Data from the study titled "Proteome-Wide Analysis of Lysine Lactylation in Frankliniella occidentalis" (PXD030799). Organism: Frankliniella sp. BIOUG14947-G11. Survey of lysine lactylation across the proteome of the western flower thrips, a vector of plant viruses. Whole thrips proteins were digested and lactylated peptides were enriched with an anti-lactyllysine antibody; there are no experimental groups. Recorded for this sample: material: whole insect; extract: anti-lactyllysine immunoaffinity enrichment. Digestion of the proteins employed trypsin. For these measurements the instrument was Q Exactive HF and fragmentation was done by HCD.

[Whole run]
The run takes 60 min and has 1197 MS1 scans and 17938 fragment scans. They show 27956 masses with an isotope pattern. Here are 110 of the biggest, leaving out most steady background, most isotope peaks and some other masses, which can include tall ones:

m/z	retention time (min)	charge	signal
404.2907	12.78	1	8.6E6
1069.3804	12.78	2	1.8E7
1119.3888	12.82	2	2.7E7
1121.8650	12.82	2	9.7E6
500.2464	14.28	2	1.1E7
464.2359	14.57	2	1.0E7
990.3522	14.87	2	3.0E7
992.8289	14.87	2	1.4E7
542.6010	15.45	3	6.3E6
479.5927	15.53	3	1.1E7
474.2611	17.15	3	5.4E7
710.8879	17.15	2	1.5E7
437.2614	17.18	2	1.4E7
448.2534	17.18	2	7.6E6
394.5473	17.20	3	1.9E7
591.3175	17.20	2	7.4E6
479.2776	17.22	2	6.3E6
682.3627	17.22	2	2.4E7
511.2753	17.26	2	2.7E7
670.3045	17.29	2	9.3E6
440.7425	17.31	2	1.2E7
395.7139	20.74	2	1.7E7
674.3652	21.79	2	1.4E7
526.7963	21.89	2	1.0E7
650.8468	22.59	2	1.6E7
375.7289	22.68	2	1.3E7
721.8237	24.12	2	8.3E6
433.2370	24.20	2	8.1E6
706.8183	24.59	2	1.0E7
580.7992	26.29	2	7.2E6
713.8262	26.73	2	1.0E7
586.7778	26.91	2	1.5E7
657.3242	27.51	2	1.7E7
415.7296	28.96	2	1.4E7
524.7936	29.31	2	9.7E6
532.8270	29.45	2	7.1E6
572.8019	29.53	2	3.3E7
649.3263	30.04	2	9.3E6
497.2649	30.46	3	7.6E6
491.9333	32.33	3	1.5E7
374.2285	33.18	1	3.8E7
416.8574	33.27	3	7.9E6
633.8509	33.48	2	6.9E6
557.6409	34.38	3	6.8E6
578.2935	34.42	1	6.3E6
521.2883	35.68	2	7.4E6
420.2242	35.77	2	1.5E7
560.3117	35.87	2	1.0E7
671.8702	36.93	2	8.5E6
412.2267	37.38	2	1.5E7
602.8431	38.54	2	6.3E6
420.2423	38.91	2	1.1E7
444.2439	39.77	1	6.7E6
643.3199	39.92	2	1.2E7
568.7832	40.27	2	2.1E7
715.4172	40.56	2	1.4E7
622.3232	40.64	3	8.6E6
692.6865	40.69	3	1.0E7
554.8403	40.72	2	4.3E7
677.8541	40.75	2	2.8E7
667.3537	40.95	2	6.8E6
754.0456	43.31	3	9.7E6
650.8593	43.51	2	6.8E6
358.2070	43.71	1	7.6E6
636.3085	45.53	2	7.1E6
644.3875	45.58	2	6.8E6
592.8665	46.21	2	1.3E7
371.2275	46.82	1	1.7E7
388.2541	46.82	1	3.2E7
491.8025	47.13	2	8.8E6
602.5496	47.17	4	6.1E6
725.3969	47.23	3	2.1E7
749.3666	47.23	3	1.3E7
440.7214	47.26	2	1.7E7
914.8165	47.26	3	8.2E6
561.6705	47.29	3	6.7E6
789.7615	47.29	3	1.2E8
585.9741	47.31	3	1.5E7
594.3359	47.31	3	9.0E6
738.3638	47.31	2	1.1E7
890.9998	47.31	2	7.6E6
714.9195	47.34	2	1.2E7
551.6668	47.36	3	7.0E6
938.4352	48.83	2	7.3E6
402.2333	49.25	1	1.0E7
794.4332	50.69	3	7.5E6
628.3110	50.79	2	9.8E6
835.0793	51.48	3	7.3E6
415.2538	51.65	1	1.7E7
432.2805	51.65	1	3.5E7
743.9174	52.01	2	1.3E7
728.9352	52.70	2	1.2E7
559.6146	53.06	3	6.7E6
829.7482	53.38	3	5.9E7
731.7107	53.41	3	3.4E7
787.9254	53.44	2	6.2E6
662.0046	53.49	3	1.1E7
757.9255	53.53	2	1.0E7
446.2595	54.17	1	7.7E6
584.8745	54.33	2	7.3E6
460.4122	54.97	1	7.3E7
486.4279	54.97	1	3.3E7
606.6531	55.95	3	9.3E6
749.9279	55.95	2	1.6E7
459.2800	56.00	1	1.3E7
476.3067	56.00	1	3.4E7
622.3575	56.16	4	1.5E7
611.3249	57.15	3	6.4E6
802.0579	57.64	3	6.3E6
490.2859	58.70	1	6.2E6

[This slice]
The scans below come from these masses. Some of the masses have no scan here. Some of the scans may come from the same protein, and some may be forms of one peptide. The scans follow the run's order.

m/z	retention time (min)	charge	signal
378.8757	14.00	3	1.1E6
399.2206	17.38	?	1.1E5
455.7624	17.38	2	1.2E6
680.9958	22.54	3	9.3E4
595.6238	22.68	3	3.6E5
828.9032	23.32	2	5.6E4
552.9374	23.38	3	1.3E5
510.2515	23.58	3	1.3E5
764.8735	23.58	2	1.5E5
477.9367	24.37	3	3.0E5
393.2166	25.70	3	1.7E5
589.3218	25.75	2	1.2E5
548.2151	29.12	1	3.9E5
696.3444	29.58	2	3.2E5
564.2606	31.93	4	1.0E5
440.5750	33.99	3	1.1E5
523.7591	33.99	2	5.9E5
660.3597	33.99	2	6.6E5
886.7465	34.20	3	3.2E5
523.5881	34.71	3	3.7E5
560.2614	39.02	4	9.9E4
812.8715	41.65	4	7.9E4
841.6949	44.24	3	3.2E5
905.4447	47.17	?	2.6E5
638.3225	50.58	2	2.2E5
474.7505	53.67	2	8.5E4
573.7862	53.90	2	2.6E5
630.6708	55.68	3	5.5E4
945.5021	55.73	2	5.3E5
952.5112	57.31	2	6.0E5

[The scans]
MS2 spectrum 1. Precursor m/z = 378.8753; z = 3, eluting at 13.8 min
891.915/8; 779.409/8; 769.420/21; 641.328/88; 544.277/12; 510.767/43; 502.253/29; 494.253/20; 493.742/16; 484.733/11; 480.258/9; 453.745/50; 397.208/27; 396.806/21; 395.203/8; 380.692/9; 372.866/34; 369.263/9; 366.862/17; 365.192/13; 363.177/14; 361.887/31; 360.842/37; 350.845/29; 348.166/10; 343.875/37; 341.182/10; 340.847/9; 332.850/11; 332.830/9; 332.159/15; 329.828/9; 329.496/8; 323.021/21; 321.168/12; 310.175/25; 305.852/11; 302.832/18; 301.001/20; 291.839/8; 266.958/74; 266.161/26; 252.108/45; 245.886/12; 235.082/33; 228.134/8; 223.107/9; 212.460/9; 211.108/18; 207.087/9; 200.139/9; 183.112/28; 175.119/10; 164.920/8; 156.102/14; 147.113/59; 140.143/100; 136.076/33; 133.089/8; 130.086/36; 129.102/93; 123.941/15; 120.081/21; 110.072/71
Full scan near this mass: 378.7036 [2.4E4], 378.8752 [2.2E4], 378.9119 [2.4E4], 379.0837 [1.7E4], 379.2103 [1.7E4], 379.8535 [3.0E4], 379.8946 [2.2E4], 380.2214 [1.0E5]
Leading candidate: LNHKPFSYK as its M+1 isotope
Match probability: 0.99
Protein: Allergen Cr-PI-like (LOC113214392, A0A6J1TCU3, Frankliniella occidentalis)
Identified fragments:
147.11 y1
310.18 y2
397.21 y3
544.28 y4
641.33 y5
321.17 y5++
769.42 y6
453.75 y7++
302.83 y7+++
510.77 y8++
340.85 y8+++
228.13 b2
365.19 b3
494.25 b8++
129.10 y1-H2O
130.09 y1-NH3
502.25 y8-NH3++
211.11 b2-NH3
348.17 b3-NH3
200.14 a2
372.87 p-NH3+++
252.11 int. NH
266.16 int. HK
332.16 int. PFS
110.07 imm. H
120.08 imm. F
136.08 imm. Y
341.18 y8+++ isotope

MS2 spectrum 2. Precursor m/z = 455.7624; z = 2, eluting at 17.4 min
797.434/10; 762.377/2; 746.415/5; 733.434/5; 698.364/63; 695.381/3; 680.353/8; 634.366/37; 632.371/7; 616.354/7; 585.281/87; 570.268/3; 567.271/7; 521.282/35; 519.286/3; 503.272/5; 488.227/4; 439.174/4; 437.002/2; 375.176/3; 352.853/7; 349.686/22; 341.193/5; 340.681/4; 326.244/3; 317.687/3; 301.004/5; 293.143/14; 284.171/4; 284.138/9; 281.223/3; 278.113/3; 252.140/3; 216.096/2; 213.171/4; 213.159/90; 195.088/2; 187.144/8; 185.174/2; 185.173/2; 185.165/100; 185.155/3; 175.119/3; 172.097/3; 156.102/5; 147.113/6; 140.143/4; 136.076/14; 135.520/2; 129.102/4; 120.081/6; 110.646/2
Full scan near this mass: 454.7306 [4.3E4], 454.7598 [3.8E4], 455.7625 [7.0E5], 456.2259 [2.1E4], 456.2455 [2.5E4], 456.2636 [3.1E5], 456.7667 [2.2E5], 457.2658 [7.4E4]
Leading candidate: LVLPM(ox)GHK
Match probability: 0.99
Protein: Allergen Cr-PI-like (LOC113214392, A0A6J1TCU3, Frankliniella occidentalis)
Identified fragments:
147.11 y1
284.17 y2
341.19 y3
488.23 y4
585.28 y5
293.14 y5++
698.36 y6
349.69 y6++
797.43 y7
213.16 b2
326.24 b3
129.10 y1-H2O
521.28 y5-CH4SO
634.37 y6-CH4SO
317.69 y6-CH4SO++
733.43 y7-CH4SO
185.17 a2
195.09 int. GH
439.17 int. PM(ox)GH

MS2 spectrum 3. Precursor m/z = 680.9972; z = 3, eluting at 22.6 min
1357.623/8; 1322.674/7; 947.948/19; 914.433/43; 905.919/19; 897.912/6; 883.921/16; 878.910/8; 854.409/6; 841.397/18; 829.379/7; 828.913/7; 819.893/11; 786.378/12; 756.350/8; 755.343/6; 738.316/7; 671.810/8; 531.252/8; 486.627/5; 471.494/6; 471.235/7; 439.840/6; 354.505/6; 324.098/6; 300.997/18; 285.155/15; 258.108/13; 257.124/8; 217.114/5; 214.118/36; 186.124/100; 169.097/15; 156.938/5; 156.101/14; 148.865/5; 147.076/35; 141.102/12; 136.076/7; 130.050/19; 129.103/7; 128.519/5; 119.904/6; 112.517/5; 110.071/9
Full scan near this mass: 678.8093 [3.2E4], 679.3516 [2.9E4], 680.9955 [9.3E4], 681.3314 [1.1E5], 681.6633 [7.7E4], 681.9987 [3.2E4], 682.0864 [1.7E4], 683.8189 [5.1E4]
Leading candidate: NVAVYHK(lac)DSTVSHQQQQ
Match probability: 0.90
Protein: Allergen Cr-PI-like (LOC113214392, A0A6J1TCU3, Frankliniella occidentalis)
Identified fragments:
147.08 y1
531.25 y4
755.34 y6
854.41 y7
1357.62 y11
829.38 y13++
878.91 y14++
914.43 y15++
214.12 b2
285.16 b3
819.89 b14++
883.92 b15++
947.95 b16++
130.05 y1-NH3
257.12 y2-H2O
258.11 y2-NH3
738.32 y6-NH3
905.92 y15-NH3++
186.12 a2
471.24 int. AVYH
110.07 imm. H
136.08 imm. Y

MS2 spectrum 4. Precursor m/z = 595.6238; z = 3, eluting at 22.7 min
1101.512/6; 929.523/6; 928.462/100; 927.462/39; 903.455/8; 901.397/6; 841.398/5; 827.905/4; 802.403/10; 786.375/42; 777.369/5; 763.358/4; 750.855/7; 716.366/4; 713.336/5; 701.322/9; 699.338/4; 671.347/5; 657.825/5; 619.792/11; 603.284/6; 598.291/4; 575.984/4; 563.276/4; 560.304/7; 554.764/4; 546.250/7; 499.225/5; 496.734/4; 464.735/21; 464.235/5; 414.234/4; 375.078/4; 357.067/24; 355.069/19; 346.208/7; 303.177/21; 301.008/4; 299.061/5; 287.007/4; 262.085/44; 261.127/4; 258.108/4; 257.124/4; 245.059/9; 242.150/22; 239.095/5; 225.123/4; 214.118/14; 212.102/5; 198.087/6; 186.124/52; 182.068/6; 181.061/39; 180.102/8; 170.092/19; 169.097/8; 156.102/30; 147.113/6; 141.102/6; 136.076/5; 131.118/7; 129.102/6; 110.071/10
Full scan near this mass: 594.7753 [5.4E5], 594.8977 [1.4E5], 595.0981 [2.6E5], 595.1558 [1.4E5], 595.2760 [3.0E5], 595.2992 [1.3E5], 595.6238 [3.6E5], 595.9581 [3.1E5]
Against scan 3, this peptide measures about 256.12 Da lighter. Shared peaks include scan 3's b2. Shifted by that mass, divided by the ion's charge: scan 3's y6 to 499.23 (y4 here), y7 to 598.29 (y5 here), y11 to 1101.51 (y9 here), y13++ to 701.32 (y11++ here), y14++ to 750.86 (y12++ here).
Leading candidate: NVAVYHK(lac)DSTVSHQQ
Match probability: 0.90
Protein: Allergen Cr-PI-like (LOC113214392, A0A6J1TCU3, Frankliniella occidentalis)
Identified fragments:
499.23 y4
598.29 y5
699.34 y6
786.38 y7
901.40 y8
1101.51 y9
619.79 y10++
701.32 y11++
750.86 y12++
214.12 b2
257.12 y2-H2O
258.11 y2-NH3
198.09 y3-NH3++
777.37 y13-H2O++
186.12 a2
110.07 imm. H
136.08 imm. Y

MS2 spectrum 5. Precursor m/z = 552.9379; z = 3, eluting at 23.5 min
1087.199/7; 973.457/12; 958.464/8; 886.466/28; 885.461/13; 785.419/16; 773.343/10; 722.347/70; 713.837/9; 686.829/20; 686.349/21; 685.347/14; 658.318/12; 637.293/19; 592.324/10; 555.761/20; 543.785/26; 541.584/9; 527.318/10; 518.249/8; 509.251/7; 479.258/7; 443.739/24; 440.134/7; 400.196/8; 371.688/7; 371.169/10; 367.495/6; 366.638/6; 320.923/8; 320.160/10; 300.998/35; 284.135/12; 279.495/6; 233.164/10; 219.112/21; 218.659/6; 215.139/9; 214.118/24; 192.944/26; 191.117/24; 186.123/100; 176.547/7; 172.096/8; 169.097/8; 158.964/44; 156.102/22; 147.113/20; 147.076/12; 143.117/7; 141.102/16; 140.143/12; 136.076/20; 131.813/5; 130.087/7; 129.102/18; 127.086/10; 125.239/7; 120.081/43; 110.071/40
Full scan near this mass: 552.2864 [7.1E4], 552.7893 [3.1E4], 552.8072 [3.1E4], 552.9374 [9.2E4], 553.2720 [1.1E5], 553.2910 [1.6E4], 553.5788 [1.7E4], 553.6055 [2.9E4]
Relative to scan 4, this peptide measures about 128.06 Da lighter. The peaks in common include that scan's b2. Moved by the same mass, divided by the ion's charge: scan 4's y4 to 371.17 (y3 here), y7 to 658.32 (y6 here), y8 to 773.34 (y7 here), y9 to 973.46 (y8 here), y10++ to 555.76 (y9++ here).
Leading candidate: NVAVYHK(lac)DSTVSHQ
Match probability: 0.90
Protein: Allergen Cr-PI-like (LOC113214392, A0A6J1TCU3, Frankliniella occidentalis)
Identified fragments:
147.08 y1
284.14 y2
371.17 y3
658.32 y6
773.34 y7
973.46 y8
555.76 y9++
637.29 y10++
686.83 y11++
722.35 y12++
214.12 b2
713.84 y12-NH3++
186.12 a2
400.20 int. VYH
110.07 imm. H
136.08 imm. Y

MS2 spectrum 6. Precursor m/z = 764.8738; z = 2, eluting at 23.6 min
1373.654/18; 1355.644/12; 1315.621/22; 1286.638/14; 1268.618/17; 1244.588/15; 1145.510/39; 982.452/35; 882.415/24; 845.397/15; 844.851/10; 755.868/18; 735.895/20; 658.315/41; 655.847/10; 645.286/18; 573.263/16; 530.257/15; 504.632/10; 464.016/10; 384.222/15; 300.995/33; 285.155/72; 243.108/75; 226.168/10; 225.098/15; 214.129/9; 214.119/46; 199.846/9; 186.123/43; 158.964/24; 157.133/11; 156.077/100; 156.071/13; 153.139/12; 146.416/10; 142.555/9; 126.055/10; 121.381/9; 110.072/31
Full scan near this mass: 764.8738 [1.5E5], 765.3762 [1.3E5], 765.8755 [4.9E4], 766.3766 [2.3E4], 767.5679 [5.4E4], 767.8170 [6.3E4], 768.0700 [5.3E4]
Against scan 5, the neutral mass is about 128.06 Da lighter. The peaks in common include scan 5's b2. Shifted by that mass: that scan's y2 to 156.08 (y1 here), y3 to 243.11 (y2 here), y6 to 530.26 (y5 here), y7 to 645.29 (y6 here), y8 to 845.40 (y7 here).
Leading candidate: NVAVYHK(lac)DSTVSH
Match probability: 0.90
Protein: Allergen Cr-PI-like (LOC113214392, A0A6J1TCU3, Frankliniella occidentalis)
Identified fragments:
156.08 y1
243.11 y2
530.26 y5
645.29 y6
845.40 y7
982.45 y8
1145.51 y9
573.26 y9++
1244.59 y10
1315.62 y11
658.32 y11++
214.12 b2
285.16 b3
384.22 b4
1286.64 b11
1373.65 b12
225.10 y2-H2O
1268.62 b11-H2O
1355.64 b12-H2O
186.12 a2
755.87 p-H2O++
110.07 imm. H

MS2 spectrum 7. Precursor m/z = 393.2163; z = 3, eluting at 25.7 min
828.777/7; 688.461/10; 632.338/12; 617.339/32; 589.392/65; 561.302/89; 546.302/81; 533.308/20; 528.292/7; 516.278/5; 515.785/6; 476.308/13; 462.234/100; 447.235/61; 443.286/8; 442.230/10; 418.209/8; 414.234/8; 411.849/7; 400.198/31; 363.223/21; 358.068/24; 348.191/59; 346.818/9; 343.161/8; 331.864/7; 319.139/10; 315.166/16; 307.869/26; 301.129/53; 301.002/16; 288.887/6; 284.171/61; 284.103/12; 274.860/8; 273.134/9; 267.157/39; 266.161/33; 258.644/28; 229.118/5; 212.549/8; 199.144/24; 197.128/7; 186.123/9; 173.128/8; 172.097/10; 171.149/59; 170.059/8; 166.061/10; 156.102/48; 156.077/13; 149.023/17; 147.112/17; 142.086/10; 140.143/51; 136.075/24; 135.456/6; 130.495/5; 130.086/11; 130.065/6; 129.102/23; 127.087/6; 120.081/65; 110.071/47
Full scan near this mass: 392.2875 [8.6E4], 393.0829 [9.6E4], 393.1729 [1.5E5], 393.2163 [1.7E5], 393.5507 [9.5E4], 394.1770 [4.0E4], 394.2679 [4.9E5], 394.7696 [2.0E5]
Leading candidate: FK(lac)NVAVYHK
Match probability: 0.90
Protein: Allergen Cr-PI-like (LOC113214392, A0A6J1TCU3, Frankliniella occidentalis)
Identified fragments:
147.11 y1
284.17 y2
447.24 y3
546.30 y4
617.34 y5
515.79 y8++
348.19 b2
462.23 b3
561.30 b4
632.34 b5
129.10 y1-H2O
130.09 y1-NH3
266.16 y2-H2O
528.29 y4-H2O
533.31 a4
273.13 int. YH-CO
301.13 int. YH
315.17 int. K(lac)N
400.20 int. VYH
414.23 int. K(lac)NV
110.07 imm. H
120.08 imm. F
136.08 imm. Y

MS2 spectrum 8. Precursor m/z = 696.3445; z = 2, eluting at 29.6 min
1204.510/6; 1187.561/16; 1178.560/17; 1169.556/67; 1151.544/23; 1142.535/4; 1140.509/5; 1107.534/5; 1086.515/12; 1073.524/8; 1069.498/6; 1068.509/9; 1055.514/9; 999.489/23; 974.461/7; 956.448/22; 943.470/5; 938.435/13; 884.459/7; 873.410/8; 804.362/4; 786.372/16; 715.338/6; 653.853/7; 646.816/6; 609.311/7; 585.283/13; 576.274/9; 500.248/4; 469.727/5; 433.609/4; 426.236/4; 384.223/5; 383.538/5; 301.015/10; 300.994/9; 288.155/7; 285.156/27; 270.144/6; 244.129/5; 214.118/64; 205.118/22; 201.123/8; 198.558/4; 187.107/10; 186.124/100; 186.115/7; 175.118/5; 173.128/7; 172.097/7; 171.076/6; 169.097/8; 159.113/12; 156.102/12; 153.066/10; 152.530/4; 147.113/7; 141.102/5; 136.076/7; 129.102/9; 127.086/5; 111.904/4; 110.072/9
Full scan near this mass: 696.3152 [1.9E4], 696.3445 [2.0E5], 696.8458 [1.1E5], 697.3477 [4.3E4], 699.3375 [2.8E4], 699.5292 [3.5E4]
Against scan 6, this peptide measures about 137.06 Da lighter. Recurring here: scan 6's b2, b3 and b4. Shifted by that mass: scan 6's y10 to 1107.53 (y9 here), y11 to 1178.56 (y10 here).
Leading candidate: NVAVYHK(lac)DSTVS
Match probability: 0.90
Protein: Allergen Cr-PI-like (LOC113214392, A0A6J1TCU3, Frankliniella occidentalis)
Identified fragments:
205.12 y2
1107.53 y9
1178.56 y10
214.12 b2
285.16 b3
384.22 b4
884.46 b7
999.49 b8
500.25 b8++
1086.52 b9
1187.56 b10
187.11 y2-H2O
288.16 y3-H2O
1068.51 b9-H2O
1069.50 b9-NH3
1169.56 b10-H2O
585.28 b10-H2O++
186.12 a2
173.13 int. TV-CO
201.12 int. TV
110.07 imm. H
136.08 imm. Y

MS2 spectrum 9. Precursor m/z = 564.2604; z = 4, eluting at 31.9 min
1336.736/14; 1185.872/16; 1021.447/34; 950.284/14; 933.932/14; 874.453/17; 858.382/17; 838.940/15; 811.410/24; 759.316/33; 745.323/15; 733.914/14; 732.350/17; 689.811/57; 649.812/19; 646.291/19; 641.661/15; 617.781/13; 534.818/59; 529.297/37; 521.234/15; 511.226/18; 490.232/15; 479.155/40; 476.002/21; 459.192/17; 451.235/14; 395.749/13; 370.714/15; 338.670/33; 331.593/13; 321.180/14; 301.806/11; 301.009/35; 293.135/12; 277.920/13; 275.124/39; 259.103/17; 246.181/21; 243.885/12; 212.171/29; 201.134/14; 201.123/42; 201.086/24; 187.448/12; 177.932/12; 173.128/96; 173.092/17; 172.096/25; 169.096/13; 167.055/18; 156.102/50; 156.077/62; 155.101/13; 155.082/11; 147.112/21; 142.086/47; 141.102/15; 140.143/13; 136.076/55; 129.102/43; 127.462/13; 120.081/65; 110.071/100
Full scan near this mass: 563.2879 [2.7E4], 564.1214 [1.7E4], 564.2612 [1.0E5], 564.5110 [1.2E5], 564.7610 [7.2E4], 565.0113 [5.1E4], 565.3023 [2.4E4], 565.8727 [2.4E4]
Leading candidate: SLQK(lac)M(ox)AESGNVYVHDVDHH
Match probability: 0.90
Protein: Allergen Cr-PI-like (LOC113214392, A0A6J1TCU3, Frankliniella occidentalis)
Identified fragments:
156.08 y1
293.14 y2
759.32 y6
858.38 y7
1021.45 y8
511.23 y8++
617.78 y10++
646.29 y11++
689.81 y12++
201.12 b2
529.30 b4
338.67 b5++
275.12 y2-H2O
745.32 y13-H2O++
173.13 a2
259.10 int. SGN
110.07 imm. H
136.08 imm. Y

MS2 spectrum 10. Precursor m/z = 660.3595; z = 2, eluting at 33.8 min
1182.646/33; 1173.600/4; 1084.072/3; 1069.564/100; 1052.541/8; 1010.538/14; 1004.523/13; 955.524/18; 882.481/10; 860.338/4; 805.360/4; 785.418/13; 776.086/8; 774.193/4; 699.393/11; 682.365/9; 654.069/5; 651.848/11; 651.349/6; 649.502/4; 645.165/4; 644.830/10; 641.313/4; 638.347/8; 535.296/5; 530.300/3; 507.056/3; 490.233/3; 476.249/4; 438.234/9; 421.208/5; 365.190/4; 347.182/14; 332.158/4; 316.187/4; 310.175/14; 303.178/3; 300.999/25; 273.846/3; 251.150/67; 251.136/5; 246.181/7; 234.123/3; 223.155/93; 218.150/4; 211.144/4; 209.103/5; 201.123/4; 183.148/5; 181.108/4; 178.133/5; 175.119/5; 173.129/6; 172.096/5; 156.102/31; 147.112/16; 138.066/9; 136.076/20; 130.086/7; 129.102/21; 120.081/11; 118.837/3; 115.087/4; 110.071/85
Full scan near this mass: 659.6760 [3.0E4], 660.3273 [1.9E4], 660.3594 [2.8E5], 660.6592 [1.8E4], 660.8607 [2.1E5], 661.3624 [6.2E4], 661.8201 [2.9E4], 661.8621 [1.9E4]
Leading candidate: HINGLFK(lac)QYK
Match probability: 0.90
Protein: Allergen Cr-PI-like (LOC113214392, A0A6J1TCU3, Frankliniella occidentalis)
Identified fragments:
147.11 y1
310.18 y2
438.23 y3
638.35 y4
785.42 y5
955.52 y7
1069.56 y8
1182.65 y9
251.15 b2
365.19 b3
535.30 b5
682.37 b6
882.48 b7
1010.54 b8
1173.60 b9
129.10 y1-H2O
130.09 y1-NH3
421.21 y3-NH3
1052.54 y8-NH3
347.18 b3-H2O
223.16 a2
651.35 p-H2O++
651.85 p-NH3++
476.25 int. FK(lac)Q
110.07 imm. H
120.08 imm. F
136.08 imm. Y

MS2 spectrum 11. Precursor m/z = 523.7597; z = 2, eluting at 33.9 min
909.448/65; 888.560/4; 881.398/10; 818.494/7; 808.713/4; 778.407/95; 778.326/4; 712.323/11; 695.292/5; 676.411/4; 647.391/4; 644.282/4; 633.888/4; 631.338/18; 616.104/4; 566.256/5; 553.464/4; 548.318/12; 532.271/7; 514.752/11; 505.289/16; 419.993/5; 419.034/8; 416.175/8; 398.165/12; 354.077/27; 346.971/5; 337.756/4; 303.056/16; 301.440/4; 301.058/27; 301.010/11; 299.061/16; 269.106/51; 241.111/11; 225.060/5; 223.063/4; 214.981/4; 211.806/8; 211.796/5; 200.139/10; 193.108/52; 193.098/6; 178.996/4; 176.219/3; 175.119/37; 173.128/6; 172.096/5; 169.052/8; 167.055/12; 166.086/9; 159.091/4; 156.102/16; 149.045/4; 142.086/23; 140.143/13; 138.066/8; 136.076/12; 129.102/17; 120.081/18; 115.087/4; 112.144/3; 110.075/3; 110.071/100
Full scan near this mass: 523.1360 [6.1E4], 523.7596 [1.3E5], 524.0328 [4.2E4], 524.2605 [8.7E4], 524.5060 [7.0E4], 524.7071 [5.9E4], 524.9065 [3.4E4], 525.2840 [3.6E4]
Leading candidate: HMFVELDR
Match probability: 0.99
Protein: Allergen Cr-PI-like (LOC113214392, A0A6J1TCU3, Frankliniella occidentalis)
Identified fragments:
175.12 y1
532.27 y4
631.34 y5
778.41 y6
909.45 y7
269.11 b2
416.18 b3
644.28 b5
398.17 b3-H2O
241.11 a2
514.75 p-H2O++
110.07 imm. H
120.08 imm. F

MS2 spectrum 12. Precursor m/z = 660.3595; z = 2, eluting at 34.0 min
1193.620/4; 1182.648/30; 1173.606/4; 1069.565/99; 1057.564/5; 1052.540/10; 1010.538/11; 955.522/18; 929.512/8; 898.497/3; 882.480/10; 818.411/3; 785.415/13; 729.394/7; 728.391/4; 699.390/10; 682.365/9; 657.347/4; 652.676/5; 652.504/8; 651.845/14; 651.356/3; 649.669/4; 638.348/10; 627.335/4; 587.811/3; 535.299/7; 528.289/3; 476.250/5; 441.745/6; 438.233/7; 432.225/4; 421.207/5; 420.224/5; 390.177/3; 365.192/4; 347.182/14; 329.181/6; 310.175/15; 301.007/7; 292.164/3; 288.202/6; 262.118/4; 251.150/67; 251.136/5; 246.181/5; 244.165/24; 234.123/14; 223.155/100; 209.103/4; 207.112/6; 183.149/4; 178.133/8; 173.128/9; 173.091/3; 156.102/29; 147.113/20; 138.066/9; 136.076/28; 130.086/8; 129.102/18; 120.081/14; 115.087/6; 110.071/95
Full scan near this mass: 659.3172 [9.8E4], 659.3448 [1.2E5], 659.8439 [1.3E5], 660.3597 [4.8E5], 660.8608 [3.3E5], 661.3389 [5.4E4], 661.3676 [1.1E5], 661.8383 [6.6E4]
The same precursor as scan 10 and at about the same time. Shared peaks include that scan's y1, y2, y3, y4, y5, y7, y8 and y9.
Leading candidate: HINGLFK(lac)QYK
Match probability: 0.90
Protein: Allergen Cr-PI-like (LOC113214392, A0A6J1TCU3, Frankliniella occidentalis)
Identified fragments:
147.11 y1
310.18 y2
438.23 y3
638.35 y4
785.42 y5
898.50 y6
955.52 y7
1069.57 y8
1182.65 y9
251.15 b2
365.19 b3
535.30 b5
682.37 b6
882.48 b7
441.75 b7++
1010.54 b8
1173.61 b9
129.10 y1-H2O
130.09 y1-NH3
292.16 y2-H2O
420.22 y3-H2O
421.21 y3-NH3
1052.54 y8-NH3
347.18 b3-H2O
223.16 a2
651.36 p-H2O++
651.85 p-NH3++
329.18 int. K(lac)Q
432.23 int. NGLF
476.25 int. FK(lac)Q
110.07 imm. H
120.08 imm. F
136.08 imm. Y

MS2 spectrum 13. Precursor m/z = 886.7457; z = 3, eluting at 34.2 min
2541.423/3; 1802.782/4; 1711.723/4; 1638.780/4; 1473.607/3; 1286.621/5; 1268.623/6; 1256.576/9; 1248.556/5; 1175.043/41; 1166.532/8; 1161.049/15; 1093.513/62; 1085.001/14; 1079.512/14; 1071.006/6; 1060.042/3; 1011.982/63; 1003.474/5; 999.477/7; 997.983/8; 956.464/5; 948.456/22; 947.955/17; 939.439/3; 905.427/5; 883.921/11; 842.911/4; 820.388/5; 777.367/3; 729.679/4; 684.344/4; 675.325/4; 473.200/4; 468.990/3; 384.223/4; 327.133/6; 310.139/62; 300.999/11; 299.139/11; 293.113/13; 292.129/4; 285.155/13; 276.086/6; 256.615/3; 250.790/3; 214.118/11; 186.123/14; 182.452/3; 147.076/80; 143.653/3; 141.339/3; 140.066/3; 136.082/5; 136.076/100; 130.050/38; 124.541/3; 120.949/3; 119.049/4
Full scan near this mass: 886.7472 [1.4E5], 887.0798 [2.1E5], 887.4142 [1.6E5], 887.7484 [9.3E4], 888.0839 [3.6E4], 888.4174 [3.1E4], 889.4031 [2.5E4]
Relative to scan 3, this peptide measures about 617.25 Da heavier. Recurring here: that scan's b2, b3, b15++ and b16++.
Leading candidate: NVAVYHK(lac)DSTVSHQQQQQYYY
Match probability: 0.75
Other candidates: NVAVYHK(lac)DSTVSHQQQQYQYY, 0.15
These differ by one swap of neighbours.
Protein: Allergen Cr-PI-like (LOC113214392, A0A6J1TCU3, Frankliniella occidentalis), if the peptide is right
Identified fragments for the leading candidate:
214.12 b2
285.16 b3
384.22 b4
684.34 b6
999.48 b8
1638.78 b14
883.92 b15++
947.96 b16++
1011.98 b17++
327.13 y2-H2O
1268.62 b11-H2O
939.44 b16-NH3++
1003.47 b17-NH3++
186.12 a2
136.08 imm. Y
948.46 b16++ isotope

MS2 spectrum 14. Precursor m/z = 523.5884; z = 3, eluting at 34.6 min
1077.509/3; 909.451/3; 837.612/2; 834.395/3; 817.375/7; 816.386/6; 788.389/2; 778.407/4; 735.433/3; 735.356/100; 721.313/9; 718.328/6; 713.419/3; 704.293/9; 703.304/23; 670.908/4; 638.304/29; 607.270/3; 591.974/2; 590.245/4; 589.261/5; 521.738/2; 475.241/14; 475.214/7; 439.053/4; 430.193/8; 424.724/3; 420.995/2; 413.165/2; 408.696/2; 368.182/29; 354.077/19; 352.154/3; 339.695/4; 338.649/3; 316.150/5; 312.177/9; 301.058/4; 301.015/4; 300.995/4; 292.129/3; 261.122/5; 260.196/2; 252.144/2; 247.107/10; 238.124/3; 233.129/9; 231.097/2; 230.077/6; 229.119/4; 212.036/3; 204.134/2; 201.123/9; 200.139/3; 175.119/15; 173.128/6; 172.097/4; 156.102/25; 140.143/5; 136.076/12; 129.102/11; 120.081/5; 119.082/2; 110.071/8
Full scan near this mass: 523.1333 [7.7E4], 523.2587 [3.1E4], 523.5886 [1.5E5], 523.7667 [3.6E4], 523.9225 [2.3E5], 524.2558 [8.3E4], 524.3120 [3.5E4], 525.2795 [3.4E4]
Leading candidate: QYK(lac)DNLPYYHR
Match probability: 0.80
Protein: Allergen Cr-PI-like (LOC113214392, A0A6J1TCU3, Frankliniella occidentalis), if the peptide is right
Identified fragments:
175.12 y1
312.18 y2
475.24 y3
238.12 y3++
638.30 y4
735.36 y5
368.18 y5++
424.72 y6++
1077.51 y8
292.13 b2
607.27 b4
721.31 b5
834.40 b6
718.33 y5-NH3
475.21 b3-NH3
589.26 b4-H2O
590.25 b4-NH3
703.30 b5-H2O
704.29 b5-NH3
352.15 b5-H2O++
816.39 b6-H2O
817.38 b6-NH3
408.70 b6-H2O++
230.08 int. DN
233.13 int. PY-CO
261.12 int. PY
316.15 int. K(lac)D
430.19 int. K(lac)DN
110.07 imm. H
136.08 imm. Y

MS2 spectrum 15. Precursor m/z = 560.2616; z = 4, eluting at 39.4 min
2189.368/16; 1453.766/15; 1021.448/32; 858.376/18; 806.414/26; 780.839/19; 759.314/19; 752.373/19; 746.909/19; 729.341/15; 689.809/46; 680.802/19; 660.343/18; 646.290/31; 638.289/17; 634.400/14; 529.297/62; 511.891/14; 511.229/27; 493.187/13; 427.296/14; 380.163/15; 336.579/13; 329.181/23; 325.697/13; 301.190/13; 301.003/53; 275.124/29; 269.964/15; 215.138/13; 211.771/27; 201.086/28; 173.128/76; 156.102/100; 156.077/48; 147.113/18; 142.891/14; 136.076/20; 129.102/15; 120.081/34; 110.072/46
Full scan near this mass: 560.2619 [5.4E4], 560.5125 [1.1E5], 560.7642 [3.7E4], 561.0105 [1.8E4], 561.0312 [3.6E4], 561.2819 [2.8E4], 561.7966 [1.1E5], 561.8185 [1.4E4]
Relative to scan 9, this peptide measures about 16.00 Da lighter. The peaks in common include that scan's b4, y1, y6, y7, y8, y8++, y11++ and y12++.
Leading candidate: SLQK(lac)MAESGNVYVHDVDHH
Match probability: 0.90
Protein: Allergen Cr-PI-like (LOC113214392, A0A6J1TCU3, Frankliniella occidentalis)
Identified fragments:
156.08 y1
759.31 y6
380.16 y6++
858.38 y7
1021.45 y8
511.23 y8++
646.29 y11++
689.81 y12++
329.18 b3
529.30 b4
660.34 b5
275.12 y2-H2O
680.80 y12-H2O++
780.84 y14-H2O++
173.13 a2
301.19 a3
201.09 int. AE
110.07 imm. H
136.08 imm. Y

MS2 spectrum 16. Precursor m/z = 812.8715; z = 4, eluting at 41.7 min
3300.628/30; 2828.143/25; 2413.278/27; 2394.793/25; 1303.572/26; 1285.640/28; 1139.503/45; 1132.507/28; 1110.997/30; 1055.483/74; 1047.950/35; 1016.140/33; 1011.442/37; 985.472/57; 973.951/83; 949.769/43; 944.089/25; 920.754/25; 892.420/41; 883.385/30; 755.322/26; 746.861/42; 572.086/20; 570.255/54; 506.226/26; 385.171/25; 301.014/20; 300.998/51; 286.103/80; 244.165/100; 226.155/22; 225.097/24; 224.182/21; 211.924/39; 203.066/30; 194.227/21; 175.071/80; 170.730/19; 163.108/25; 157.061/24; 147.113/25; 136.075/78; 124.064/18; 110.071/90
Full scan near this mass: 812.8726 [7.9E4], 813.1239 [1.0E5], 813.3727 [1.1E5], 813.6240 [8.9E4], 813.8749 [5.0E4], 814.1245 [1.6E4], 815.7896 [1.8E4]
Leading candidate: DSTVSHQQQQQYYYQHAEVANDFDHLP
Match probability: 0.60
Protein: Allergen Cr-PI-like (LOC113214392, A0A6J1TCU3, Frankliniella occidentalis), if the peptide is right
Identified fragments:
203.07 b2
755.32 b7
883.39 b8
1011.44 b9
506.23 b9++
1139.50 b10
570.26 b10++
286.10 b3-H2O
385.17 b4-H2O
175.07 a2
225.10 int. SH
110.07 imm. H
136.08 imm. Y

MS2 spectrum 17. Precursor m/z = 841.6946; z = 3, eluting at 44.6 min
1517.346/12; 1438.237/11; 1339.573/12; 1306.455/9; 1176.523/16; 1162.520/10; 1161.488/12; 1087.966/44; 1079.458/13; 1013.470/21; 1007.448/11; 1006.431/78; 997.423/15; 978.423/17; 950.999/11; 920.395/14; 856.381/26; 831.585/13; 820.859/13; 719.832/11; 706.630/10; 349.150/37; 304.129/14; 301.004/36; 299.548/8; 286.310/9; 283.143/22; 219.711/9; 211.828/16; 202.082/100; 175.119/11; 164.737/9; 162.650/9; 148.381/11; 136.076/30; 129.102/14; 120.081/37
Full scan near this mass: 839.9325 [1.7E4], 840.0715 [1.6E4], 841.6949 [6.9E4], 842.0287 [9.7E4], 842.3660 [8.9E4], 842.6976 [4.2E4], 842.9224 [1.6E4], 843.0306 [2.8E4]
Leading candidate: SNFYGDQASDVYYGHDTADLER
Match probability: 0.99
Protein: Allergen Cr-PI-like (LOC113214392, A0A6J1TCU3, Frankliniella occidentalis)
Identified fragments:
175.12 y1
1013.47 y9
1176.52 y10
1339.57 y11
719.83 y12++
820.86 y14++
856.38 y15++
1006.43 y18++
1087.97 y19++
1161.49 y20++
202.08 b2
349.15 b3
997.42 y18-H2O++
1079.46 y19-NH3++
120.08 imm. F
136.08 imm. Y

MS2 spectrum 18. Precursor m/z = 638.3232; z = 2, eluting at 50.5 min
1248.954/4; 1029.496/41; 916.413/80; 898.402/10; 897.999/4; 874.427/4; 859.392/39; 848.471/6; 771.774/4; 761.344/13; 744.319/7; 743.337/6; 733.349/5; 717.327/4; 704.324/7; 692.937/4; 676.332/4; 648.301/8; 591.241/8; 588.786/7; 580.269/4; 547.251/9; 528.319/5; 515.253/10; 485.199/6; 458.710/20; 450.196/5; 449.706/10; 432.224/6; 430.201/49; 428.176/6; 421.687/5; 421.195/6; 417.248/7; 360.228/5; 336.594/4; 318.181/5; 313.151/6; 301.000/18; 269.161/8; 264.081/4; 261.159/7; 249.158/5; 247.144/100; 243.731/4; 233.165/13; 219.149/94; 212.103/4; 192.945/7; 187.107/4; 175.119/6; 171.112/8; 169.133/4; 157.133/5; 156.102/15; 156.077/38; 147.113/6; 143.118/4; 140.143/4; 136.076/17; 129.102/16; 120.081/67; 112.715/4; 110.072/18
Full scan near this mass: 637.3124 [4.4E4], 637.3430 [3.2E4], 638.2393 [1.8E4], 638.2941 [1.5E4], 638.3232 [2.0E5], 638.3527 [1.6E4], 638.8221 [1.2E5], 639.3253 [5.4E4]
Leading candidate: VFLGPNTDYIH
Match probability: 0.99
Protein: Allergen Cr-PI-like (LOC113214392, A0A6J1TCU3, Frankliniella occidentalis)
Identified fragments:
156.08 y1
269.16 y2
432.22 y3
547.25 y4
648.30 y5
859.39 y7
430.20 y7++
916.41 y8
458.71 y8++
1029.50 y9
515.25 y9++
588.79 y10++
247.14 b2
360.23 b3
417.25 b4
421.20 y7-H2O++
421.69 y7-NH3++
898.40 y8-H2O
449.71 y8-H2O++
450.20 y8-NH3++
580.27 y10-NH3++
219.15 a2
143.12 int. LG-CO
171.11 int. LG
212.10 int. PN
233.17 int. FL-CO
261.16 int. FL
313.15 int. PNT
318.18 int. FLG
428.18 int. PNTD
591.24 int. PNTDY
704.32 int. PNTDYI
110.07 imm. H
120.08 imm. F
136.08 imm. Y

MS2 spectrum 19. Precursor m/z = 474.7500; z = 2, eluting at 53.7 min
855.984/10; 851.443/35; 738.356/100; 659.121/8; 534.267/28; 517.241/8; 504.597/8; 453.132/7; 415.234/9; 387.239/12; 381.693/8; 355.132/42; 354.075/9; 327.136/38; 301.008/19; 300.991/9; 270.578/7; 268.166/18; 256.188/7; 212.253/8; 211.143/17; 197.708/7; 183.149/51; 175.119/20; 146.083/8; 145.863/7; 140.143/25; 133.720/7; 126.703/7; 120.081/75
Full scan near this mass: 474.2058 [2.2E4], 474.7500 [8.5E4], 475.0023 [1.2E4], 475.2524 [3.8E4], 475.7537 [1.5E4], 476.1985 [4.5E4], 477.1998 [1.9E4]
Leading candidate: PLGFPFDR
Match probability: 0.99
Protein: Allergen Cr-PI-like (LOC113214392, A0A6J1TCU3, Frankliniella occidentalis)
Identified fragments:
175.12 y1
534.27 y4
738.36 y6
851.44 y7
211.14 b2
268.17 b3
415.23 b4
517.24 y4-NH3
183.15 a2
387.24 a4
120.08 imm. F

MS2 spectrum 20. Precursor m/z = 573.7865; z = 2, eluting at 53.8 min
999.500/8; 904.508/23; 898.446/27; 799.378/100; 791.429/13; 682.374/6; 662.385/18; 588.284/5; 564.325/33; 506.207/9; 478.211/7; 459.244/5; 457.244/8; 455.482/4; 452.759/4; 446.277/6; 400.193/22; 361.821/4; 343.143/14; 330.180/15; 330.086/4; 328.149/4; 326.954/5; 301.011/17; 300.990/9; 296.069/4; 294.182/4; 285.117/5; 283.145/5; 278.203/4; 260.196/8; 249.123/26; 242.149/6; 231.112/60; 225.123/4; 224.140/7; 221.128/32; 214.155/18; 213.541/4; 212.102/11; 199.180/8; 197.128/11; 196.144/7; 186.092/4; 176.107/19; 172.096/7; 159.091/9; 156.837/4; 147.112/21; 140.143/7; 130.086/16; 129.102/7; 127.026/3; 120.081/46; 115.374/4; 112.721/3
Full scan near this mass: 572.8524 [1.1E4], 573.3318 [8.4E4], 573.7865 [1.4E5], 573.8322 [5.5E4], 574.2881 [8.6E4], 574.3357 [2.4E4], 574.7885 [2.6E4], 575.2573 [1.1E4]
Leading candidate: FTVPNMYFK
Match probability: 0.99
Protein: Allergen Cr-PI-like (LOC113214392, A0A6J1TCU3, Frankliniella occidentalis)
Identified fragments:
147.11 y1
294.18 y2
457.24 y3
588.28 y4
799.38 y6
400.19 y6++
898.45 y7
999.50 y8
249.12 b2
129.10 y1-H2O
130.09 y1-NH3
231.11 b2-H2O
330.18 b3-H2O
221.13 a2
197.13 int. VP
212.10 int. PN
343.14 int. PNM
506.21 int. PNMY
120.08 imm. F

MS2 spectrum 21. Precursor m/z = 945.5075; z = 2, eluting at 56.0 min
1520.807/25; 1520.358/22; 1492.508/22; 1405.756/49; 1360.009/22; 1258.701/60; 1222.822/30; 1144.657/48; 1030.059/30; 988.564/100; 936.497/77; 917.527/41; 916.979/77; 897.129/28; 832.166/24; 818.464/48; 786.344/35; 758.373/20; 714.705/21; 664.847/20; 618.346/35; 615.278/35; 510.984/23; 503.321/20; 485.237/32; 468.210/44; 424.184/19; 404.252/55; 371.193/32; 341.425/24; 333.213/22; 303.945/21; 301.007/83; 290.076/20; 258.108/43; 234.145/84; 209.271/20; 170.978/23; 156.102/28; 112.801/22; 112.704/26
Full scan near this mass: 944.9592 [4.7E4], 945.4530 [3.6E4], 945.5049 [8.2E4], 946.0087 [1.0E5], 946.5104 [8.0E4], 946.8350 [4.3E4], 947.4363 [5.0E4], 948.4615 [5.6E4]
Leading candidate: QELNFNGVAVK(lac)DVAVSK
Match probability: 0.90
Protein: Allergen Cr-PI-like (LOC113214392, A0A6J1TCU3, Frankliniella occidentalis)
Identified fragments:
234.15 y2
333.21 y3
404.25 y4
503.32 y5
618.35 y6
818.46 y7
917.53 y8
988.56 y9
1144.66 y11
1258.70 y12
1405.76 y13
258.11 b2
371.19 b3
485.24 b4
468.21 b4-NH3
615.28 b5-NH3
786.34 b7-NH3
936.50 p-H2O++

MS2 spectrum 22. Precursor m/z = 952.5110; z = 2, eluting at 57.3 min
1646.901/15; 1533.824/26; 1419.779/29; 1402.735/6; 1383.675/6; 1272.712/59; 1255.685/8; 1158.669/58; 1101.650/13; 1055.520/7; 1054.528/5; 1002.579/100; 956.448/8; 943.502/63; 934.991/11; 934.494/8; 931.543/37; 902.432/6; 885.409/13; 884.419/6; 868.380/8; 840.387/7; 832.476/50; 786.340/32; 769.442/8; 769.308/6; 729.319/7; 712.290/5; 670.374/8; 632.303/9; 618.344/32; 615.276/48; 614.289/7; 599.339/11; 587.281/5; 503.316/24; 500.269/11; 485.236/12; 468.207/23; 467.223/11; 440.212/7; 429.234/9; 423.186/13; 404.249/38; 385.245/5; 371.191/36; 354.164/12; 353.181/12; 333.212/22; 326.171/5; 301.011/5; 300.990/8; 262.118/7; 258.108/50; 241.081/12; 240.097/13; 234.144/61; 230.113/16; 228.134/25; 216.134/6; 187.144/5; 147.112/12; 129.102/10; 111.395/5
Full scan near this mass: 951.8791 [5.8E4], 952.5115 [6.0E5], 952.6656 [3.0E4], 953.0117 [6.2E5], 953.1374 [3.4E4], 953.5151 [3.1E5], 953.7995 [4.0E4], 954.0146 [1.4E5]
Relative to scan 21, the neutral mass is about 14.01 Da heavier. The peaks in common include that scan's b2, b3, b4, y2, y3, y4, y5 and y6. Moved by the same mass: scan 21's y7 to 832.48, y8 to 931.54, y9 to 1002.58, y11 to 1158.67, y12 to 1272.71.
Leading candidate: QELNFNGVAVK(hib)DVAVSK
Match probability: 0.90
Protein: Allergen Cr-PI-like (LOC113214392, A0A6J1TCU3, Frankliniella occidentalis)
Identified fragments:
147.11 y1
234.14 y2
333.21 y3
404.25 y4
503.32 y5
618.34 y6
832.48 y7
931.54 y8
1002.58 y9
1101.65 y10
1158.67 y11
1272.71 y12
1419.78 y13
1533.82 y14
1646.90 y15
258.11 b2
371.19 b3
485.24 b4
632.30 b5
902.43 b8
129.10 y1-H2O
216.13 y2-H2O
1255.69 y12-NH3
240.10 b2-H2O
241.08 b2-NH3
353.18 b3-H2O
354.16 b3-NH3
467.22 b4-H2O
468.21 b4-NH3
614.29 b5-H2O
615.28 b5-NH3
729.32 b6-NH3
786.34 b7-NH3
884.42 b8-H2O
885.41 b8-NH3
956.45 b9-NH3
1054.53 b10-H2O
1055.52 b10-NH3
1383.68 b12-H2O
230.11 a2
943.50 p-H2O++
228.13 int. LN
262.12 int. NF
385.25 int. AVK(hib)
429.23 int. VK(hib)D
500.27 int. AVK(hib)D

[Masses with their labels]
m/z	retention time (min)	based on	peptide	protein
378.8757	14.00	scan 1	LNHKPFSYK as its M+1 isotope	Allergen Cr-PI-like (A0A6J1TCU3)
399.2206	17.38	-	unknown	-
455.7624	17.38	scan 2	LVLPM(ox)GHK	Allergen Cr-PI-like (A0A6J1TCU3)
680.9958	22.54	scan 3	NVAVYHK(lac)DSTVSHQQQQ	Allergen Cr-PI-like (A0A6J1TCU3)
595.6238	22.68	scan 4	NVAVYHK(lac)DSTVSHQQ	Allergen Cr-PI-like (A0A6J1TCU3)
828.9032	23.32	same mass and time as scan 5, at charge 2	NVAVYHK(lac)DSTVSHQ	Allergen Cr-PI-like (A0A6J1TCU3)
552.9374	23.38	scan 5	NVAVYHK(lac)DSTVSHQ	Allergen Cr-PI-like (A0A6J1TCU3)
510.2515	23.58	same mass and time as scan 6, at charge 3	NVAVYHK(lac)DSTVSH	Allergen Cr-PI-like (A0A6J1TCU3)
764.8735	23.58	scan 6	NVAVYHK(lac)DSTVSH	Allergen Cr-PI-like (A0A6J1TCU3)
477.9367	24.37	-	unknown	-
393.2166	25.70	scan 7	FK(lac)NVAVYHK	Allergen Cr-PI-like (A0A6J1TCU3)
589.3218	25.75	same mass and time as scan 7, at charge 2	FK(lac)NVAVYHK	Allergen Cr-PI-like (A0A6J1TCU3)
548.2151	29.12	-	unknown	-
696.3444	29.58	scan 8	NVAVYHK(lac)DSTVS	Allergen Cr-PI-like (A0A6J1TCU3)
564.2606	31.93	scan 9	SLQK(lac)M(ox)AESGNVYVHDVDHH	Allergen Cr-PI-like (A0A6J1TCU3)
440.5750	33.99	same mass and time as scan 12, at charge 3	HINGLFK(lac)QYK	Allergen Cr-PI-like (A0A6J1TCU3)
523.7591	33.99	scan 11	HMFVELDR	Allergen Cr-PI-like (A0A6J1TCU3)
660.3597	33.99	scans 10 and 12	HINGLFK(lac)QYK	Allergen Cr-PI-like (A0A6J1TCU3)
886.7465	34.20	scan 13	NVAVYHK(lac)DSTVSHQQQQQYYY (uncertain)	Allergen Cr-PI-like (A0A6J1TCU3), if the peptide is right
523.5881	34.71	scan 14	QYK(lac)DNLPYYHR (uncertain)	Allergen Cr-PI-like (A0A6J1TCU3), if the peptide is right
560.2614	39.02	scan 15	SLQK(lac)MAESGNVYVHDVDHH	Allergen Cr-PI-like (A0A6J1TCU3)
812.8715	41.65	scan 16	DSTVSHQQQQQYYYQHAEVANDFDHLP (uncertain)	Allergen Cr-PI-like (A0A6J1TCU3), if the peptide is right
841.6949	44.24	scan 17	SNFYGDQASDVYYGHDTADLER	Allergen Cr-PI-like (A0A6J1TCU3)
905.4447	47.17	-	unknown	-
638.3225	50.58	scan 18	VFLGPNTDYIH	Allergen Cr-PI-like (A0A6J1TCU3)
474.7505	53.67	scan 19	PLGFPFDR	Allergen Cr-PI-like (A0A6J1TCU3)
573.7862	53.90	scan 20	FTVPNMYFK	Allergen Cr-PI-like (A0A6J1TCU3)
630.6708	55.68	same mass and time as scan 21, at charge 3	QELNFNGVAVK(lac)DVAVSK	Allergen Cr-PI-like (A0A6J1TCU3)
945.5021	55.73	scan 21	QELNFNGVAVK(lac)DVAVSK	Allergen Cr-PI-like (A0A6J1TCU3)
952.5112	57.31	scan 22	QELNFNGVAVK(hib)DVAVSK	Allergen Cr-PI-like (A0A6J1TCU3)

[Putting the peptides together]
- Scans 1, 2, 3, 4, 5, 6, 7, 8, 9, 10, 11, 12, 15, 17, 18, 19, 20, 21 and 22: 16 peptides of Allergen Cr-PI-like (LOC113214392, A0A6J1TCU3, Frankliniella occidentalis). These scans cover residues 420-429, 438-454, 490-498, 513-545, 548-555, 586-604, 611-618, 671-678 and 686-711 of its 747 residues. Scans 13, 14 and 16 may belong here too.